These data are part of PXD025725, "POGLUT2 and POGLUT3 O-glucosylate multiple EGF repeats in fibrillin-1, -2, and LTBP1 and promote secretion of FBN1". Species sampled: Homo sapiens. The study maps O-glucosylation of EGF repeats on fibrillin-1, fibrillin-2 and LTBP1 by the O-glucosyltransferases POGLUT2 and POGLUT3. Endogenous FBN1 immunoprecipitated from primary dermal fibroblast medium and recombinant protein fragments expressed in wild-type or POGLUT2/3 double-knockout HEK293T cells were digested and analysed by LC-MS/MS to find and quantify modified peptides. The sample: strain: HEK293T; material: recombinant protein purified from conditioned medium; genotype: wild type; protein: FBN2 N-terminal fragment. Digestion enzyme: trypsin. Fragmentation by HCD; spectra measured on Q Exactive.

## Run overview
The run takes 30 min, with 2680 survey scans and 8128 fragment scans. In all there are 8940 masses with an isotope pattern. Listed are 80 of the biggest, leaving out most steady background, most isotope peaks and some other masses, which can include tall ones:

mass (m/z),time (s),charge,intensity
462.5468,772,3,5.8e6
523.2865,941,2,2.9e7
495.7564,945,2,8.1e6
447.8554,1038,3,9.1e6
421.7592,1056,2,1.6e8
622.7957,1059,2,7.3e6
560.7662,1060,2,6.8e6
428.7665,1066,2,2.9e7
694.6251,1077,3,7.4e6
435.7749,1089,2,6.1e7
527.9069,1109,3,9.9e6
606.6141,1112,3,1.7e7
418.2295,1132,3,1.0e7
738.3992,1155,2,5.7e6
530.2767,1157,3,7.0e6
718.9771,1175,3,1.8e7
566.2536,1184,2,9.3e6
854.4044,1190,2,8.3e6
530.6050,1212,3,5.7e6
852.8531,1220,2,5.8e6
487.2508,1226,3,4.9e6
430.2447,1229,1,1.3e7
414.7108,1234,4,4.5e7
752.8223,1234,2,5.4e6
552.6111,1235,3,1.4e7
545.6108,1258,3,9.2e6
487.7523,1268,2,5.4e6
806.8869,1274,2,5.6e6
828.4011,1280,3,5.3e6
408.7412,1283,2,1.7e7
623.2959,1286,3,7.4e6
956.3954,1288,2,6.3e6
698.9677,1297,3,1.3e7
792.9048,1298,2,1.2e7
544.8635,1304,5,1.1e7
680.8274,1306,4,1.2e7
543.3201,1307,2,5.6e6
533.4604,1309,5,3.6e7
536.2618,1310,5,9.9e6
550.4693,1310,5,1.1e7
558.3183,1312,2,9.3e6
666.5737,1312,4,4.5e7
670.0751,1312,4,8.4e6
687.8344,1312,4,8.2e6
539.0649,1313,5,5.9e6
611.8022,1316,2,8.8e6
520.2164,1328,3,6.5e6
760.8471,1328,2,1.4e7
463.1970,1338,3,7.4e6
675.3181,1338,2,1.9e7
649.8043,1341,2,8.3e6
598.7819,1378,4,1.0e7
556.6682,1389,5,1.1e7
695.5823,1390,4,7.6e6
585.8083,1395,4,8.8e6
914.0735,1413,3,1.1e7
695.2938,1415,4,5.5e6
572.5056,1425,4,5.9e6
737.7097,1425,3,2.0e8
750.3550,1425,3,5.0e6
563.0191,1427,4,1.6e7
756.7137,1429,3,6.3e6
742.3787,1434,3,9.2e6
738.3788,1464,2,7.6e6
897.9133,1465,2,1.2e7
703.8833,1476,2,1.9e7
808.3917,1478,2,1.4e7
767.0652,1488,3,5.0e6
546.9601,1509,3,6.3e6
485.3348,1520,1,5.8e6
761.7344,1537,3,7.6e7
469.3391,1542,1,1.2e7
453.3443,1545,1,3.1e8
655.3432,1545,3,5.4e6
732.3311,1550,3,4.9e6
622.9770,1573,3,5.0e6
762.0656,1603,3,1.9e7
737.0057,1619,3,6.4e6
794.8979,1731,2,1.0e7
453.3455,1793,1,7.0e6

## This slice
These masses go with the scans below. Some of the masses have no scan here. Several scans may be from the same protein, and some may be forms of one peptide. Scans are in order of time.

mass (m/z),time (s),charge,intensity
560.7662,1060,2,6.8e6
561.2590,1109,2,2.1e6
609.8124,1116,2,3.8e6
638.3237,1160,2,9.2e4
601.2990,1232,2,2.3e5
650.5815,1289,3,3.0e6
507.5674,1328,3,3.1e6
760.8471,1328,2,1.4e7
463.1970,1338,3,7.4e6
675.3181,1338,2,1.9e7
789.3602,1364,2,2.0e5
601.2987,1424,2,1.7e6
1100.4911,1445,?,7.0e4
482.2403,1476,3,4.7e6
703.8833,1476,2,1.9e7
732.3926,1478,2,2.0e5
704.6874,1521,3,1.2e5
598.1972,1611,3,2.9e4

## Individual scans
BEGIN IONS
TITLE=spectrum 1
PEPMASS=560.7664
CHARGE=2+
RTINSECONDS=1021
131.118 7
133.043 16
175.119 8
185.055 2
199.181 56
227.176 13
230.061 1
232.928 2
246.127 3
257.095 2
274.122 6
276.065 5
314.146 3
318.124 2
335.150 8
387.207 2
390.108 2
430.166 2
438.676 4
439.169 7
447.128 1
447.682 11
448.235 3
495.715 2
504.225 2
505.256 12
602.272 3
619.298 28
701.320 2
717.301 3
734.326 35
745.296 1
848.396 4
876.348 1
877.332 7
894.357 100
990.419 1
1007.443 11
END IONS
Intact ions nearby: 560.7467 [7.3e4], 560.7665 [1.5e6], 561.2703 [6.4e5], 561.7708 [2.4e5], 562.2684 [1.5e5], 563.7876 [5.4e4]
Proposed peptides:
1. LLC(cam)DNGLC(cam)R (99%)
Labelled peaks: 894.357 y7+, 199.181 a2+, 734.326 y6+, 619.298 y5+, 133.043 Imm-C(cam), 227.176 b2+, 505.256 y4+, 447.682 y7++, 1007.443 y8+, 335.150 y2+, 175.119 y1+, 877.332 y7-NH3+, 439.169 y7-NH3++, 274.122 int LC(cam), 276.065 int C(cam)D, 438.676 y7-H2O++, 717.301 y6-NH3+, 246.127 int LC(cam)-CO, 602.272 y5-NH3+, 448.235 y3+, 387.207 b3+, 318.124 y2-NH3+, 504.225 y8++, 390.108 int C(cam)DN, 495.715 y8-NH3++, 876.348 y7-H2O+, 990.419 y8-NH3+, 447.128 int C(cam)DNG

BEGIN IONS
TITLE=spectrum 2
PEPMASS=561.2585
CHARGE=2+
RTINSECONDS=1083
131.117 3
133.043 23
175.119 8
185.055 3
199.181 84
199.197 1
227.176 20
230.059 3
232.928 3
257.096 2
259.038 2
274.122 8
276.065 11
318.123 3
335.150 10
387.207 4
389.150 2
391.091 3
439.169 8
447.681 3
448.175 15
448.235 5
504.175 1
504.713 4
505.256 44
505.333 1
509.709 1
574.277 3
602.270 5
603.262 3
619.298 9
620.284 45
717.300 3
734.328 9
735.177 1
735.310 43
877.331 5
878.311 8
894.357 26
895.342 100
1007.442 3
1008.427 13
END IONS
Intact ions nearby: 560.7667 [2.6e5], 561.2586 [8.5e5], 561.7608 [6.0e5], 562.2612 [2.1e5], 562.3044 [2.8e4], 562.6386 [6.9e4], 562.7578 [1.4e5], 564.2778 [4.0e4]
Relative to scan 1, the neutral mass is about 0.98 Da heavier. The peaks in common include scan 1's b2+, b3+, y1+, y2+, y3+ and y4+. Shifted by that mass, divided by the ion's charge: scan 1's y5+ to 620.284, y6+ to 735.310, y7+ to 895.342, y7++ to 448.175, y8+ to 1008.427.
Proposed peptides:
1. LLC(cam)DN(deam)GLC(cam)R (99%)
Labelled peaks: 895.342 y7+, 199.181 a2+, 620.284 y5+, 505.256 y4+, 735.310 y6+, 133.043 Imm-C(cam), 227.176 b2+, 448.175 y7++, 1008.427 y8+, 276.065 int C(cam)D, 335.150 y2+, 274.122 int LC(cam), 878.311 y7-NH3+, 439.169 y7-H2O++, 175.119 y1+, 877.331 y7-H2O+, 448.235 y3+, 387.207 b3+, 504.713 y8++, 717.300 y6-H2O+, 603.262 y5-NH3+, 318.123 y2-NH3+, 391.091 int C(cam)DN(deam), 389.150 int LC(cam)D, 504.175 int LC(cam)DN(deam)

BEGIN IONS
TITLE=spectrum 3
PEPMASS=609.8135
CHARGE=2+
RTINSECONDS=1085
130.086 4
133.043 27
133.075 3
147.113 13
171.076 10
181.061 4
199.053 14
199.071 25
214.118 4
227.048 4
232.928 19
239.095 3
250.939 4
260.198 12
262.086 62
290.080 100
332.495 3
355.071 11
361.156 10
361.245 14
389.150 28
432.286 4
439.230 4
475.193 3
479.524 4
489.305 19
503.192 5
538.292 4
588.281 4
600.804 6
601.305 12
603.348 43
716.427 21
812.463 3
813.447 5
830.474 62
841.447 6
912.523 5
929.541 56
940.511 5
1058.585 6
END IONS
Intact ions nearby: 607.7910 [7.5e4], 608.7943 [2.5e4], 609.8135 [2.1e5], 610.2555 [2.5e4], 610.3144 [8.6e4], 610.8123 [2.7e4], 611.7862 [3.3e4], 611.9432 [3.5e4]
Proposed peptides:
1. C(cam)EVNINGATLK (99%)
Labelled peaks: 290.080 b2+, 830.474 y8+, 262.086 a2+, 929.541 y9+, 603.348 y6+, 389.150 b3+, 133.043 a1+, 716.427 y7+, 489.305 y5+, 361.245 y3+, 147.113 y1+, 260.198 y2+, 601.305 precursor-NH3++, 361.156 a3+, 600.804 precursor-H2O++, 1058.585 y10+, 503.192 b4+, 912.523 y9-NH3+, 813.447 y8-NH3+, 214.118 int VN, 432.286 y4+, 130.086 y1-NH3+, 812.463 y8-H2O+

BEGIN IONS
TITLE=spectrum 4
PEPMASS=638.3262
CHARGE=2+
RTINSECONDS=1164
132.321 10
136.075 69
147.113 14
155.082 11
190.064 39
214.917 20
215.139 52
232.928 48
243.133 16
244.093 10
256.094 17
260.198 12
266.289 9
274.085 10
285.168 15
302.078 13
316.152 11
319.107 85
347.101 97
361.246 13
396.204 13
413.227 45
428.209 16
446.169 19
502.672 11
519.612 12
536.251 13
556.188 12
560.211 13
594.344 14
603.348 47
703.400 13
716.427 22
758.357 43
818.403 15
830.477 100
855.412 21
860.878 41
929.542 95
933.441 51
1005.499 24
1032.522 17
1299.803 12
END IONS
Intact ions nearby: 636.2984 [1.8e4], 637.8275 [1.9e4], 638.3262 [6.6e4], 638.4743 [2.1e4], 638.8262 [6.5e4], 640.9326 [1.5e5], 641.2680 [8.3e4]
Relative to scan 3, this peptide measures about 57.03 Da heavier. Recurring here: that scan's y1+, y2+, y3+, y6+, y7+, y8+ and y9+. Shifted by that mass: that scan's b2+ to 347.101, b3+ to 446.169, b4+ to 560.211.
Proposed peptides:
1. (cam)-C(cam)EVNINGATLK (70%)
Labelled peaks: 830.477 y8+, 347.101 b2+, 929.542 y9+, 319.107 a2+, 215.139 int TL, 603.348 y6+, 190.064 a1+, 716.427 y7+, 446.169 b3+, 147.113 y1+, 560.211 b4+, 361.246 y3+, 260.198 y2+

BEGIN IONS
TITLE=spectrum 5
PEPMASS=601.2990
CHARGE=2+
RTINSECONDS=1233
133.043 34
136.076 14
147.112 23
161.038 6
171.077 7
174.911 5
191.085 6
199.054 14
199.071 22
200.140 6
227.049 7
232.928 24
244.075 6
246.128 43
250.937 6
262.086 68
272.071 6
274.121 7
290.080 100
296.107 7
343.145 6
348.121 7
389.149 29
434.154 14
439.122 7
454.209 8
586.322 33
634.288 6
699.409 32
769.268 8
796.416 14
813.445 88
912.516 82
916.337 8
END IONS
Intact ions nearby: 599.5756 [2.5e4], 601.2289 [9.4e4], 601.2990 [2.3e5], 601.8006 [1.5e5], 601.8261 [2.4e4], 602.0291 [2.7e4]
Against scan 3, this peptide measures about 17.03 Da lighter. Shared peaks include that scan's b2+, b3+ and y1+. Moved by the same mass: scan 3's y6+ to 586.322, y7+ to 699.409, y8+ to 813.445, y9+ to 912.516.
Proposed peptides:
1. C(cam)EVNIN(-nh3)GATLK (70%)
Labelled peaks: 290.080 b2+, 813.445 y8+, 912.516 y9+, 262.086 a2+, 133.043 a1+, 586.322 y6+, 699.409 y7+, 389.149 b3+, 147.112 y1+, 796.416 y8-NH3+, 272.071 b2-H2O+

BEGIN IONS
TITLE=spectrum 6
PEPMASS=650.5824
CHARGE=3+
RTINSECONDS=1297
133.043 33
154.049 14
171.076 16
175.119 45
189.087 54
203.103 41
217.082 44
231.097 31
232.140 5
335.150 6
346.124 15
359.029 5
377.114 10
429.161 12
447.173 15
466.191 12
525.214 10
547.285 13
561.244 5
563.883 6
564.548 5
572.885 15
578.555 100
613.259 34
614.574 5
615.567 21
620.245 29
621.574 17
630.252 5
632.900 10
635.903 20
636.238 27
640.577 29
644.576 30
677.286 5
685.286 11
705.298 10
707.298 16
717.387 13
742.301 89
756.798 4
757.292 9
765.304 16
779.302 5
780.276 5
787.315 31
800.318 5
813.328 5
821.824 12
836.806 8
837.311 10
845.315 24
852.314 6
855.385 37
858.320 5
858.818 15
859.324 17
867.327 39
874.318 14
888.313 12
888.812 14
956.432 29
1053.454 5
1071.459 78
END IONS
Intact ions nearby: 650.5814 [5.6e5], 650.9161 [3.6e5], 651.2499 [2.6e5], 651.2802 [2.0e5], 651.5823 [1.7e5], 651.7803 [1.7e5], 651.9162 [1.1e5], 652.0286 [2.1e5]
Proposed peptides: not identified

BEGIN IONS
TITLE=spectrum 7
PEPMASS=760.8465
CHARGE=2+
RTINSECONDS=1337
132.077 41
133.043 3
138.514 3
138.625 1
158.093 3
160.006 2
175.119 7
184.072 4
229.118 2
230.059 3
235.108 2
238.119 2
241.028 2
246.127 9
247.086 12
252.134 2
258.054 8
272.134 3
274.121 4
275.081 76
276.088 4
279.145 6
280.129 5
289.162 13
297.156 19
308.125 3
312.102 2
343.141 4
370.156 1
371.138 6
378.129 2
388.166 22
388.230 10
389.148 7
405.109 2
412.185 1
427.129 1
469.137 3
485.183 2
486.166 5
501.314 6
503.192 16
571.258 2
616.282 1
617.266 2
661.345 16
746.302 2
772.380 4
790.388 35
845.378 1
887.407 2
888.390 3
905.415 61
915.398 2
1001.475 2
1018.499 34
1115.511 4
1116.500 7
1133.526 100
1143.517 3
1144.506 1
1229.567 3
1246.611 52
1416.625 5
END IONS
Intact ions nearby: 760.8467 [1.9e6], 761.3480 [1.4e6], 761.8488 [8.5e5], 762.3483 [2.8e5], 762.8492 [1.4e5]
Proposed peptides:
1. NC(cam)IDIDEC(cam)LVNR (99%)
Labelled peaks: 1133.526 y9+, 275.081 b2+, 905.415 y7+, 1246.611 y10+, 790.388 y6+, 1018.499 y8+, 388.166 b3+, 661.345 y5+, 503.192 b4+, 289.162 y2+, 247.086 a2+, 388.230 y3+, 246.127 int C(cam)I-CO, 258.054 b2-NH3+, 389.148 int C(cam)ID, 175.119 y1+, 1116.500 y9-NH3+, 501.314 y4+, 371.138 b3-NH3+, 486.166 b4-NH3+, 772.380 y6-H2O+, 1115.511 y9-H2O+, 274.121 int C(cam)I, 158.093 y1-NH3+, 133.043 Imm-C(cam), 888.390 y7-NH3+, 272.134 y2-NH3+, 405.109 int DEC(cam), 1001.475 y8-NH3+, 229.118 int ID, 887.407 y7-H2O+, 485.183 b4-H2O+, 616.282 b5+, 370.156 b3-H2O+

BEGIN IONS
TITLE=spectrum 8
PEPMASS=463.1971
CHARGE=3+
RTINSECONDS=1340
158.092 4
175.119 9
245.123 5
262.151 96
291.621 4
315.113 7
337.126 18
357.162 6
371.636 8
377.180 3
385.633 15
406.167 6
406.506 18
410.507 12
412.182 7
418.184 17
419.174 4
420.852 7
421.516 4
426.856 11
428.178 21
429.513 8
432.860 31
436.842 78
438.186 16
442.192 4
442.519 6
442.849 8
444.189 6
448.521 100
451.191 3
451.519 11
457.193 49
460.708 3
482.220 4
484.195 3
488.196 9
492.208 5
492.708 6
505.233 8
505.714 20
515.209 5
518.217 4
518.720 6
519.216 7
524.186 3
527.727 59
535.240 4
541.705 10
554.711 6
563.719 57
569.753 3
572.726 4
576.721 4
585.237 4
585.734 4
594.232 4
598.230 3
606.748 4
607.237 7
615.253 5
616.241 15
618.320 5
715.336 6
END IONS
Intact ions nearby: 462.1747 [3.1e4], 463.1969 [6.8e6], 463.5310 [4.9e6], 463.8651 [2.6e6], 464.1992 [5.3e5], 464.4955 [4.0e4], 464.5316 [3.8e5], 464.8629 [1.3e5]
Proposed peptides: none found

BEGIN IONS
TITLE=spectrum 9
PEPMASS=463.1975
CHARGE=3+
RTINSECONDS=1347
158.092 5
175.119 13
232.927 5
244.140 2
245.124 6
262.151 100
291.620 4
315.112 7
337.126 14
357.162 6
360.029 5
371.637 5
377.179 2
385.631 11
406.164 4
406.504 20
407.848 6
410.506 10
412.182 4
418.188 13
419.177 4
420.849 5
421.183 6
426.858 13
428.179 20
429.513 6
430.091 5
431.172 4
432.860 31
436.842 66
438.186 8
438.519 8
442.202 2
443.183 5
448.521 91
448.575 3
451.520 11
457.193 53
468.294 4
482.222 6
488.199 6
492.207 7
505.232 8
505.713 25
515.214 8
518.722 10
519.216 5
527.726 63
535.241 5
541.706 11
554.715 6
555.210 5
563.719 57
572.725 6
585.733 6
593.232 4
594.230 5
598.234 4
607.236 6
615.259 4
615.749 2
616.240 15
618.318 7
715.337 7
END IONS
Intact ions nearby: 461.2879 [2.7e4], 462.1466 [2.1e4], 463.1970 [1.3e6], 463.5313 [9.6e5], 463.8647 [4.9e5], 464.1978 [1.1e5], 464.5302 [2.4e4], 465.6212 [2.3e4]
Proposed peptides: unassigned

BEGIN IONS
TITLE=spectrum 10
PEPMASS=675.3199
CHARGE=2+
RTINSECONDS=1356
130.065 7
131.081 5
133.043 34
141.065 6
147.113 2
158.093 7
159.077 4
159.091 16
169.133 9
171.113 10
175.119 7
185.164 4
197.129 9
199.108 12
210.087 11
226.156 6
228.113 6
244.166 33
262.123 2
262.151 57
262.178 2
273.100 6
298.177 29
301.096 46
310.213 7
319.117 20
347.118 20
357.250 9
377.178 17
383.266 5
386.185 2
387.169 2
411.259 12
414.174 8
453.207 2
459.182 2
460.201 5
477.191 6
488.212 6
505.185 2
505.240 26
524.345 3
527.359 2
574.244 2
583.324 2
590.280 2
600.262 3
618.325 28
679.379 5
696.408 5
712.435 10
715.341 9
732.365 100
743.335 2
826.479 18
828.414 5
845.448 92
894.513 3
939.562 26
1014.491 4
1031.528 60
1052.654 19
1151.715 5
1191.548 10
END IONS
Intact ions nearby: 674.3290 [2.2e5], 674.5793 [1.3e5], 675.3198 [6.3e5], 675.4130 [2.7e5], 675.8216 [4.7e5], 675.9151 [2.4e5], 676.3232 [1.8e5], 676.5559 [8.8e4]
Proposed peptides:
1. GTC(cam)WLNIQDSR (99%)
Labelled peaks: 732.365 y6+, 845.448 y7+, 1031.528 y8+, 262.151 y2+, 301.096 b3-H2O+, 133.043 Imm-C(cam), 618.325 y5+, 505.240 y4+, 347.118 int C(cam)W, 377.178 y3+, 159.091 Imm-W, 1191.548 y9+, 715.341 y6-NH3+, 158.093 y1-NH3+, 175.119 y1+, 477.191 a4+, 488.212 y4-NH3+, 141.065 b2-H2O+, 460.201 int C(cam)WL, 131.081 a2+, 828.414 y7-NH3+, 1014.491 y8-NH3+, 159.077 b2+, 600.262 b5-H2O+, 574.244 int C(cam)WLN, 505.185 b4+

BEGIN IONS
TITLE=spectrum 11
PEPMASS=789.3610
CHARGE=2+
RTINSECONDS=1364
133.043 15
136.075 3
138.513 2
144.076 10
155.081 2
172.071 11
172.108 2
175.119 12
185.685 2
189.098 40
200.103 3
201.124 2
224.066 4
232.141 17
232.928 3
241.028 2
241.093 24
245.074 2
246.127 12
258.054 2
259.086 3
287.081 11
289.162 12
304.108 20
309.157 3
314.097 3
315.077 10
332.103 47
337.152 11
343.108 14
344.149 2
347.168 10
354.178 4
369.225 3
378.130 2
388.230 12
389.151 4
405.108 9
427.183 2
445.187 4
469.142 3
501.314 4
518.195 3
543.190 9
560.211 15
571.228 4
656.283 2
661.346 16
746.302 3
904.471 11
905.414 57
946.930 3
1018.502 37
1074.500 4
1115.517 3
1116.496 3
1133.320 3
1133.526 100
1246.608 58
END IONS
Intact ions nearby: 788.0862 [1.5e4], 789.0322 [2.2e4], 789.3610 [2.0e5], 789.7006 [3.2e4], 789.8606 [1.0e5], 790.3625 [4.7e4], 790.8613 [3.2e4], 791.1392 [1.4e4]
Against scan 7, this peptide measures about 57.03 Da heavier. The peaks in common include scan 7's y2+, y3+, y4+, y5+, y7+, y8+, y9+ and y10+. Shifted by that mass: scan 7's b2+ to 332.103, b3+ to 445.187, b4+ to 560.211.
Proposed peptides:
1. (cam)-NC(cam)IDIDEC(cam)LVNR (65%)
Labelled peaks: 1133.526 y9+, 1246.608 y10+, 905.414 y7+, 332.103 b2+, 1018.502 y8+, 304.108 a2+, 661.346 y5+, 133.043 Imm-C(cam), 560.211 b4+, 388.230 y3+, 289.162 y2+, 175.119 y1+, 172.071 b1+, 144.076 a1+, 315.077 b2-NH3+, 543.190 b4-NH3+, 405.108 int DEC(cam), 389.151 int C(cam)ID, 445.187 b3+, 501.314 y4+, 518.195 int IDEC(cam), 1115.517 y9-H2O+, 1116.496 y9-NH3+

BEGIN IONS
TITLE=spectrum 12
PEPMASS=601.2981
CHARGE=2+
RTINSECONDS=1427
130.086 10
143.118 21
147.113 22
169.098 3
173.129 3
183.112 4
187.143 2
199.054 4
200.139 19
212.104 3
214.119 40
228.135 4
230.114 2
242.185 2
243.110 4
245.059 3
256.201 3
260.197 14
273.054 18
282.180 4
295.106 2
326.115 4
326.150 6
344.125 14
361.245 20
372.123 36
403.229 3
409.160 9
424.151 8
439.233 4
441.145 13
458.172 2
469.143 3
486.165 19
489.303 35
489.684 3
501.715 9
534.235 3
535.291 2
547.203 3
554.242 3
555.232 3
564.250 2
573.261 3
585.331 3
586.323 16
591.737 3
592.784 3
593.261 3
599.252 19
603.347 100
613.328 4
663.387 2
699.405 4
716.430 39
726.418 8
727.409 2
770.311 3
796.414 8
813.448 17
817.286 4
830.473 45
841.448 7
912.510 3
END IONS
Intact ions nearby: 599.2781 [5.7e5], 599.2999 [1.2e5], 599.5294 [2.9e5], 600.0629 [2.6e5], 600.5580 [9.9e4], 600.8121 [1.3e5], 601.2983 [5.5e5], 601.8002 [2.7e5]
Against scan 3, the neutral mass is about 17.03 Da lighter. Shared peaks include that scan's y1+, y2+, y3+, y5+, y6+, y7+ and y8+. Shifted by that mass: that scan's b2+ to 273.054, b3+ to 372.123, b4+ to 486.165.
Proposed peptides:
1. C(pyrocam)EVNINGATLK (75%)
Labelled peaks: 603.347 y6+, 830.473 y8+, 214.119 int VN, 716.430 y7+, 372.123 b3+, 489.303 y5+, 147.113 y1+, 361.245 y3+, 599.252 b5+, 200.139 int NI-CO, 486.165 b4+, 273.054 b2+, 813.448 y8-NH3+, 586.323 y6-NH3+, 344.125 a3+, 260.197 y2+, 130.086 y1-NH3+, 228.135 int NI, 243.110 int NGA, 699.405 y7-NH3+, 912.510 y9-NH3+, 212.104 int GAT-H2O, 469.143 b4-NH3+, 245.059 a2+, 592.784 precursor-NH3++, 770.311 b7+, 585.331 y6-H2O+, 230.114 int GAT, 242.185 y2-H2O+, 458.172 a4+

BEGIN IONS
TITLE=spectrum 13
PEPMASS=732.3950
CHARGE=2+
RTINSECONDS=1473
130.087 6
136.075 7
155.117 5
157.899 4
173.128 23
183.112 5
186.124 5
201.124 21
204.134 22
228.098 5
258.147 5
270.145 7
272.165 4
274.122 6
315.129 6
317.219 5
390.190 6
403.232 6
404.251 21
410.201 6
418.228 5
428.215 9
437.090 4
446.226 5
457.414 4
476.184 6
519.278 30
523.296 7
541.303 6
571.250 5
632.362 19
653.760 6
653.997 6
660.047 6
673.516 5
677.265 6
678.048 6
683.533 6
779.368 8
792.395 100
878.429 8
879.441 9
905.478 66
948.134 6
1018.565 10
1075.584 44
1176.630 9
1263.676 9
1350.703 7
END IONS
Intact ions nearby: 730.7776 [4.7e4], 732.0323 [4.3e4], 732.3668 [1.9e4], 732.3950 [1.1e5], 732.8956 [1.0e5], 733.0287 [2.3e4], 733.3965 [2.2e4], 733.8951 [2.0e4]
Proposed peptides: unassigned

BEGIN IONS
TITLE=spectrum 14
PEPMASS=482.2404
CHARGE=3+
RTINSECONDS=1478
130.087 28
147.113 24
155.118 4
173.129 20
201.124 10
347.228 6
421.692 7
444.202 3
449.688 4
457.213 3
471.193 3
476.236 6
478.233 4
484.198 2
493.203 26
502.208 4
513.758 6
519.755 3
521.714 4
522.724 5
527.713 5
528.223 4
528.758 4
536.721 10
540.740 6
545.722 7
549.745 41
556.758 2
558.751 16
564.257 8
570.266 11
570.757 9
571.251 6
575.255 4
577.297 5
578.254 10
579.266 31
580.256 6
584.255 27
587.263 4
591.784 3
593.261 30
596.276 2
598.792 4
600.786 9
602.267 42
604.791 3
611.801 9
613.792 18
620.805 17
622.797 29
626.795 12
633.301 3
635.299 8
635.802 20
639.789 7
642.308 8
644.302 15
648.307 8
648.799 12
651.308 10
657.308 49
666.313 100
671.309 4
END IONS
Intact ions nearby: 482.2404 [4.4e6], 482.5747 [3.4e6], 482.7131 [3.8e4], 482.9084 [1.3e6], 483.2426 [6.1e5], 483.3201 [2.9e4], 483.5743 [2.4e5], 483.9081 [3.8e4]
Proposed peptides: no confident match

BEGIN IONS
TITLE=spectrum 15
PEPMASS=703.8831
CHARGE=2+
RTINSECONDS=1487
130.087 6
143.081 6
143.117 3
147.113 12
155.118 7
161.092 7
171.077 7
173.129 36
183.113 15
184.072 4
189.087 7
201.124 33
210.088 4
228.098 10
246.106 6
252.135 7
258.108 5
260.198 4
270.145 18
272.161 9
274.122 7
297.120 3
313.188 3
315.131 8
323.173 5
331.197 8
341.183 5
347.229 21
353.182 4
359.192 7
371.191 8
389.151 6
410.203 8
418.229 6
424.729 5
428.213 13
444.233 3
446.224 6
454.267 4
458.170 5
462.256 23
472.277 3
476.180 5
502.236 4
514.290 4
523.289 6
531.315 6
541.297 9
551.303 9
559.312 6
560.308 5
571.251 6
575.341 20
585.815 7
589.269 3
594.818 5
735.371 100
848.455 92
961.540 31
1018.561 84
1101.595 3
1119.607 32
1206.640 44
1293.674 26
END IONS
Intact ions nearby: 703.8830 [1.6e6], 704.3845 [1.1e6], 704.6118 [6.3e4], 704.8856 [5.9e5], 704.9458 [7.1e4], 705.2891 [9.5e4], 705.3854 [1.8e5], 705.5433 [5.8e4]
Proposed peptides:
1. LSSTGLIC(cam)IDSLK (99%)
Labelled peaks: 735.371 y6+, 848.455 y7+, 1018.561 y9+, 1206.640 y11+, 173.129 a2+, 201.124 b2+, 1119.607 y10+, 961.540 y8+, 1293.674 y12+, 462.256 y4+, 347.229 y3+, 575.341 y5+, 270.145 b3-H2O+, 183.113 b2-H2O+, 428.213 b5-H2O+, 147.113 y1+, 541.297 b6-H2O+, 551.303 y10-H2O++, 272.161 int TGL, 371.191 b4-H2O+, 359.192 int STGL, 171.077 int ST-H2O, 274.122 int IC(cam), 161.092 int ST-CO, 189.087 int ST, 446.224 b5+, 559.312 b6+, 389.151 int C(cam)ID, 418.229 a5+, 130.087 y1-NH3+, 531.315 a6+, 476.180 int C(cam)IDS, 594.818 y11-H2O++, 560.308 y10++, 424.729 y7++, 502.236 int IC(cam)ID, 260.198 y2+, 1101.595 y10-H2O+

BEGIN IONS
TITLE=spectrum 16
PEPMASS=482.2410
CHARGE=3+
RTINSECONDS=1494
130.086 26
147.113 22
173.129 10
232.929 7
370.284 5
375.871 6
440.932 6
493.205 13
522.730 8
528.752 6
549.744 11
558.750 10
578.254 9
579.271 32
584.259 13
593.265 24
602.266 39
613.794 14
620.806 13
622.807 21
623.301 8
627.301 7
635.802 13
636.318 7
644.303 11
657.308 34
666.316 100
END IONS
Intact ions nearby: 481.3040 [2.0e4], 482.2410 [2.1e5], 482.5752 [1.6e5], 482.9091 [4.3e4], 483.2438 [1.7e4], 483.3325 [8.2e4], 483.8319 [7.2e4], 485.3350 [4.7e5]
Proposed peptides:
1. LSSTGLIC(cam)IDSLK plus a calcium ion in place of two protons (+37.947 Da), site not determined (40%)
Labelled peaks: 666.316 y12++, 657.308 y12-H2O++, 579.271 y10++, 130.086 y1-NH3+, 147.113 y1+, 622.807 y11++, 613.794 y11-H2O++, 173.129 a2+, 528.752 y9++

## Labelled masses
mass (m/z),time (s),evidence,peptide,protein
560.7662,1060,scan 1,LLC(cam)DNGLC(cam)R,FBN2
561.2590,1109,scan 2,LLC(cam)DN(deam)GLC(cam)R,FBN2
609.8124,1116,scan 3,C(cam)EVNINGATLK,FBN2
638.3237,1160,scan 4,(cam)-C(cam)EVNINGATLK (uncertain),"FBN2, if the peptide is right"
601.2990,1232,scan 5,C(cam)EVNIN(-nh3)GATLK (uncertain),"FBN2, if the peptide is right"
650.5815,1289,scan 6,unknown,-
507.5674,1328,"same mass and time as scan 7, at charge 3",NC(cam)IDIDEC(cam)LVNR,FBN2
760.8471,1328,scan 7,NC(cam)IDIDEC(cam)LVNR,FBN2
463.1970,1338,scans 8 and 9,unknown,-
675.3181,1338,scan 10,GTC(cam)WLNIQDSR,FBN2
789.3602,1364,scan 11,(cam)-NC(cam)IDIDEC(cam)LVNR (uncertain),"FBN2, if the peptide is right"
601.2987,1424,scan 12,C(pyrocam)EVNINGATLK (uncertain),"FBN2, if the peptide is right"
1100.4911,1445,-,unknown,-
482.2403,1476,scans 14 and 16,LSSTGLIC(cam)IDSLK with a calcium ion in place of two protons (+37.947 Da); the site is not settled (only a guess),"FBN2, if the peptide is right"
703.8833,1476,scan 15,LSSTGLIC(cam)IDSLK,FBN2
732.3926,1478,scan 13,unknown,-
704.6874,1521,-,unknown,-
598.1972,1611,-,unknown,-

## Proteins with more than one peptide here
- Scans 1, 2, 3, 7, 10 and 15: 5 peptides of Fibrillin-2 (FBN2, P35556). These scans cover residues 807-827 and 883-917 of its 2912 residues. Scans 4, 5, 11, 12 and 16 may belong here too.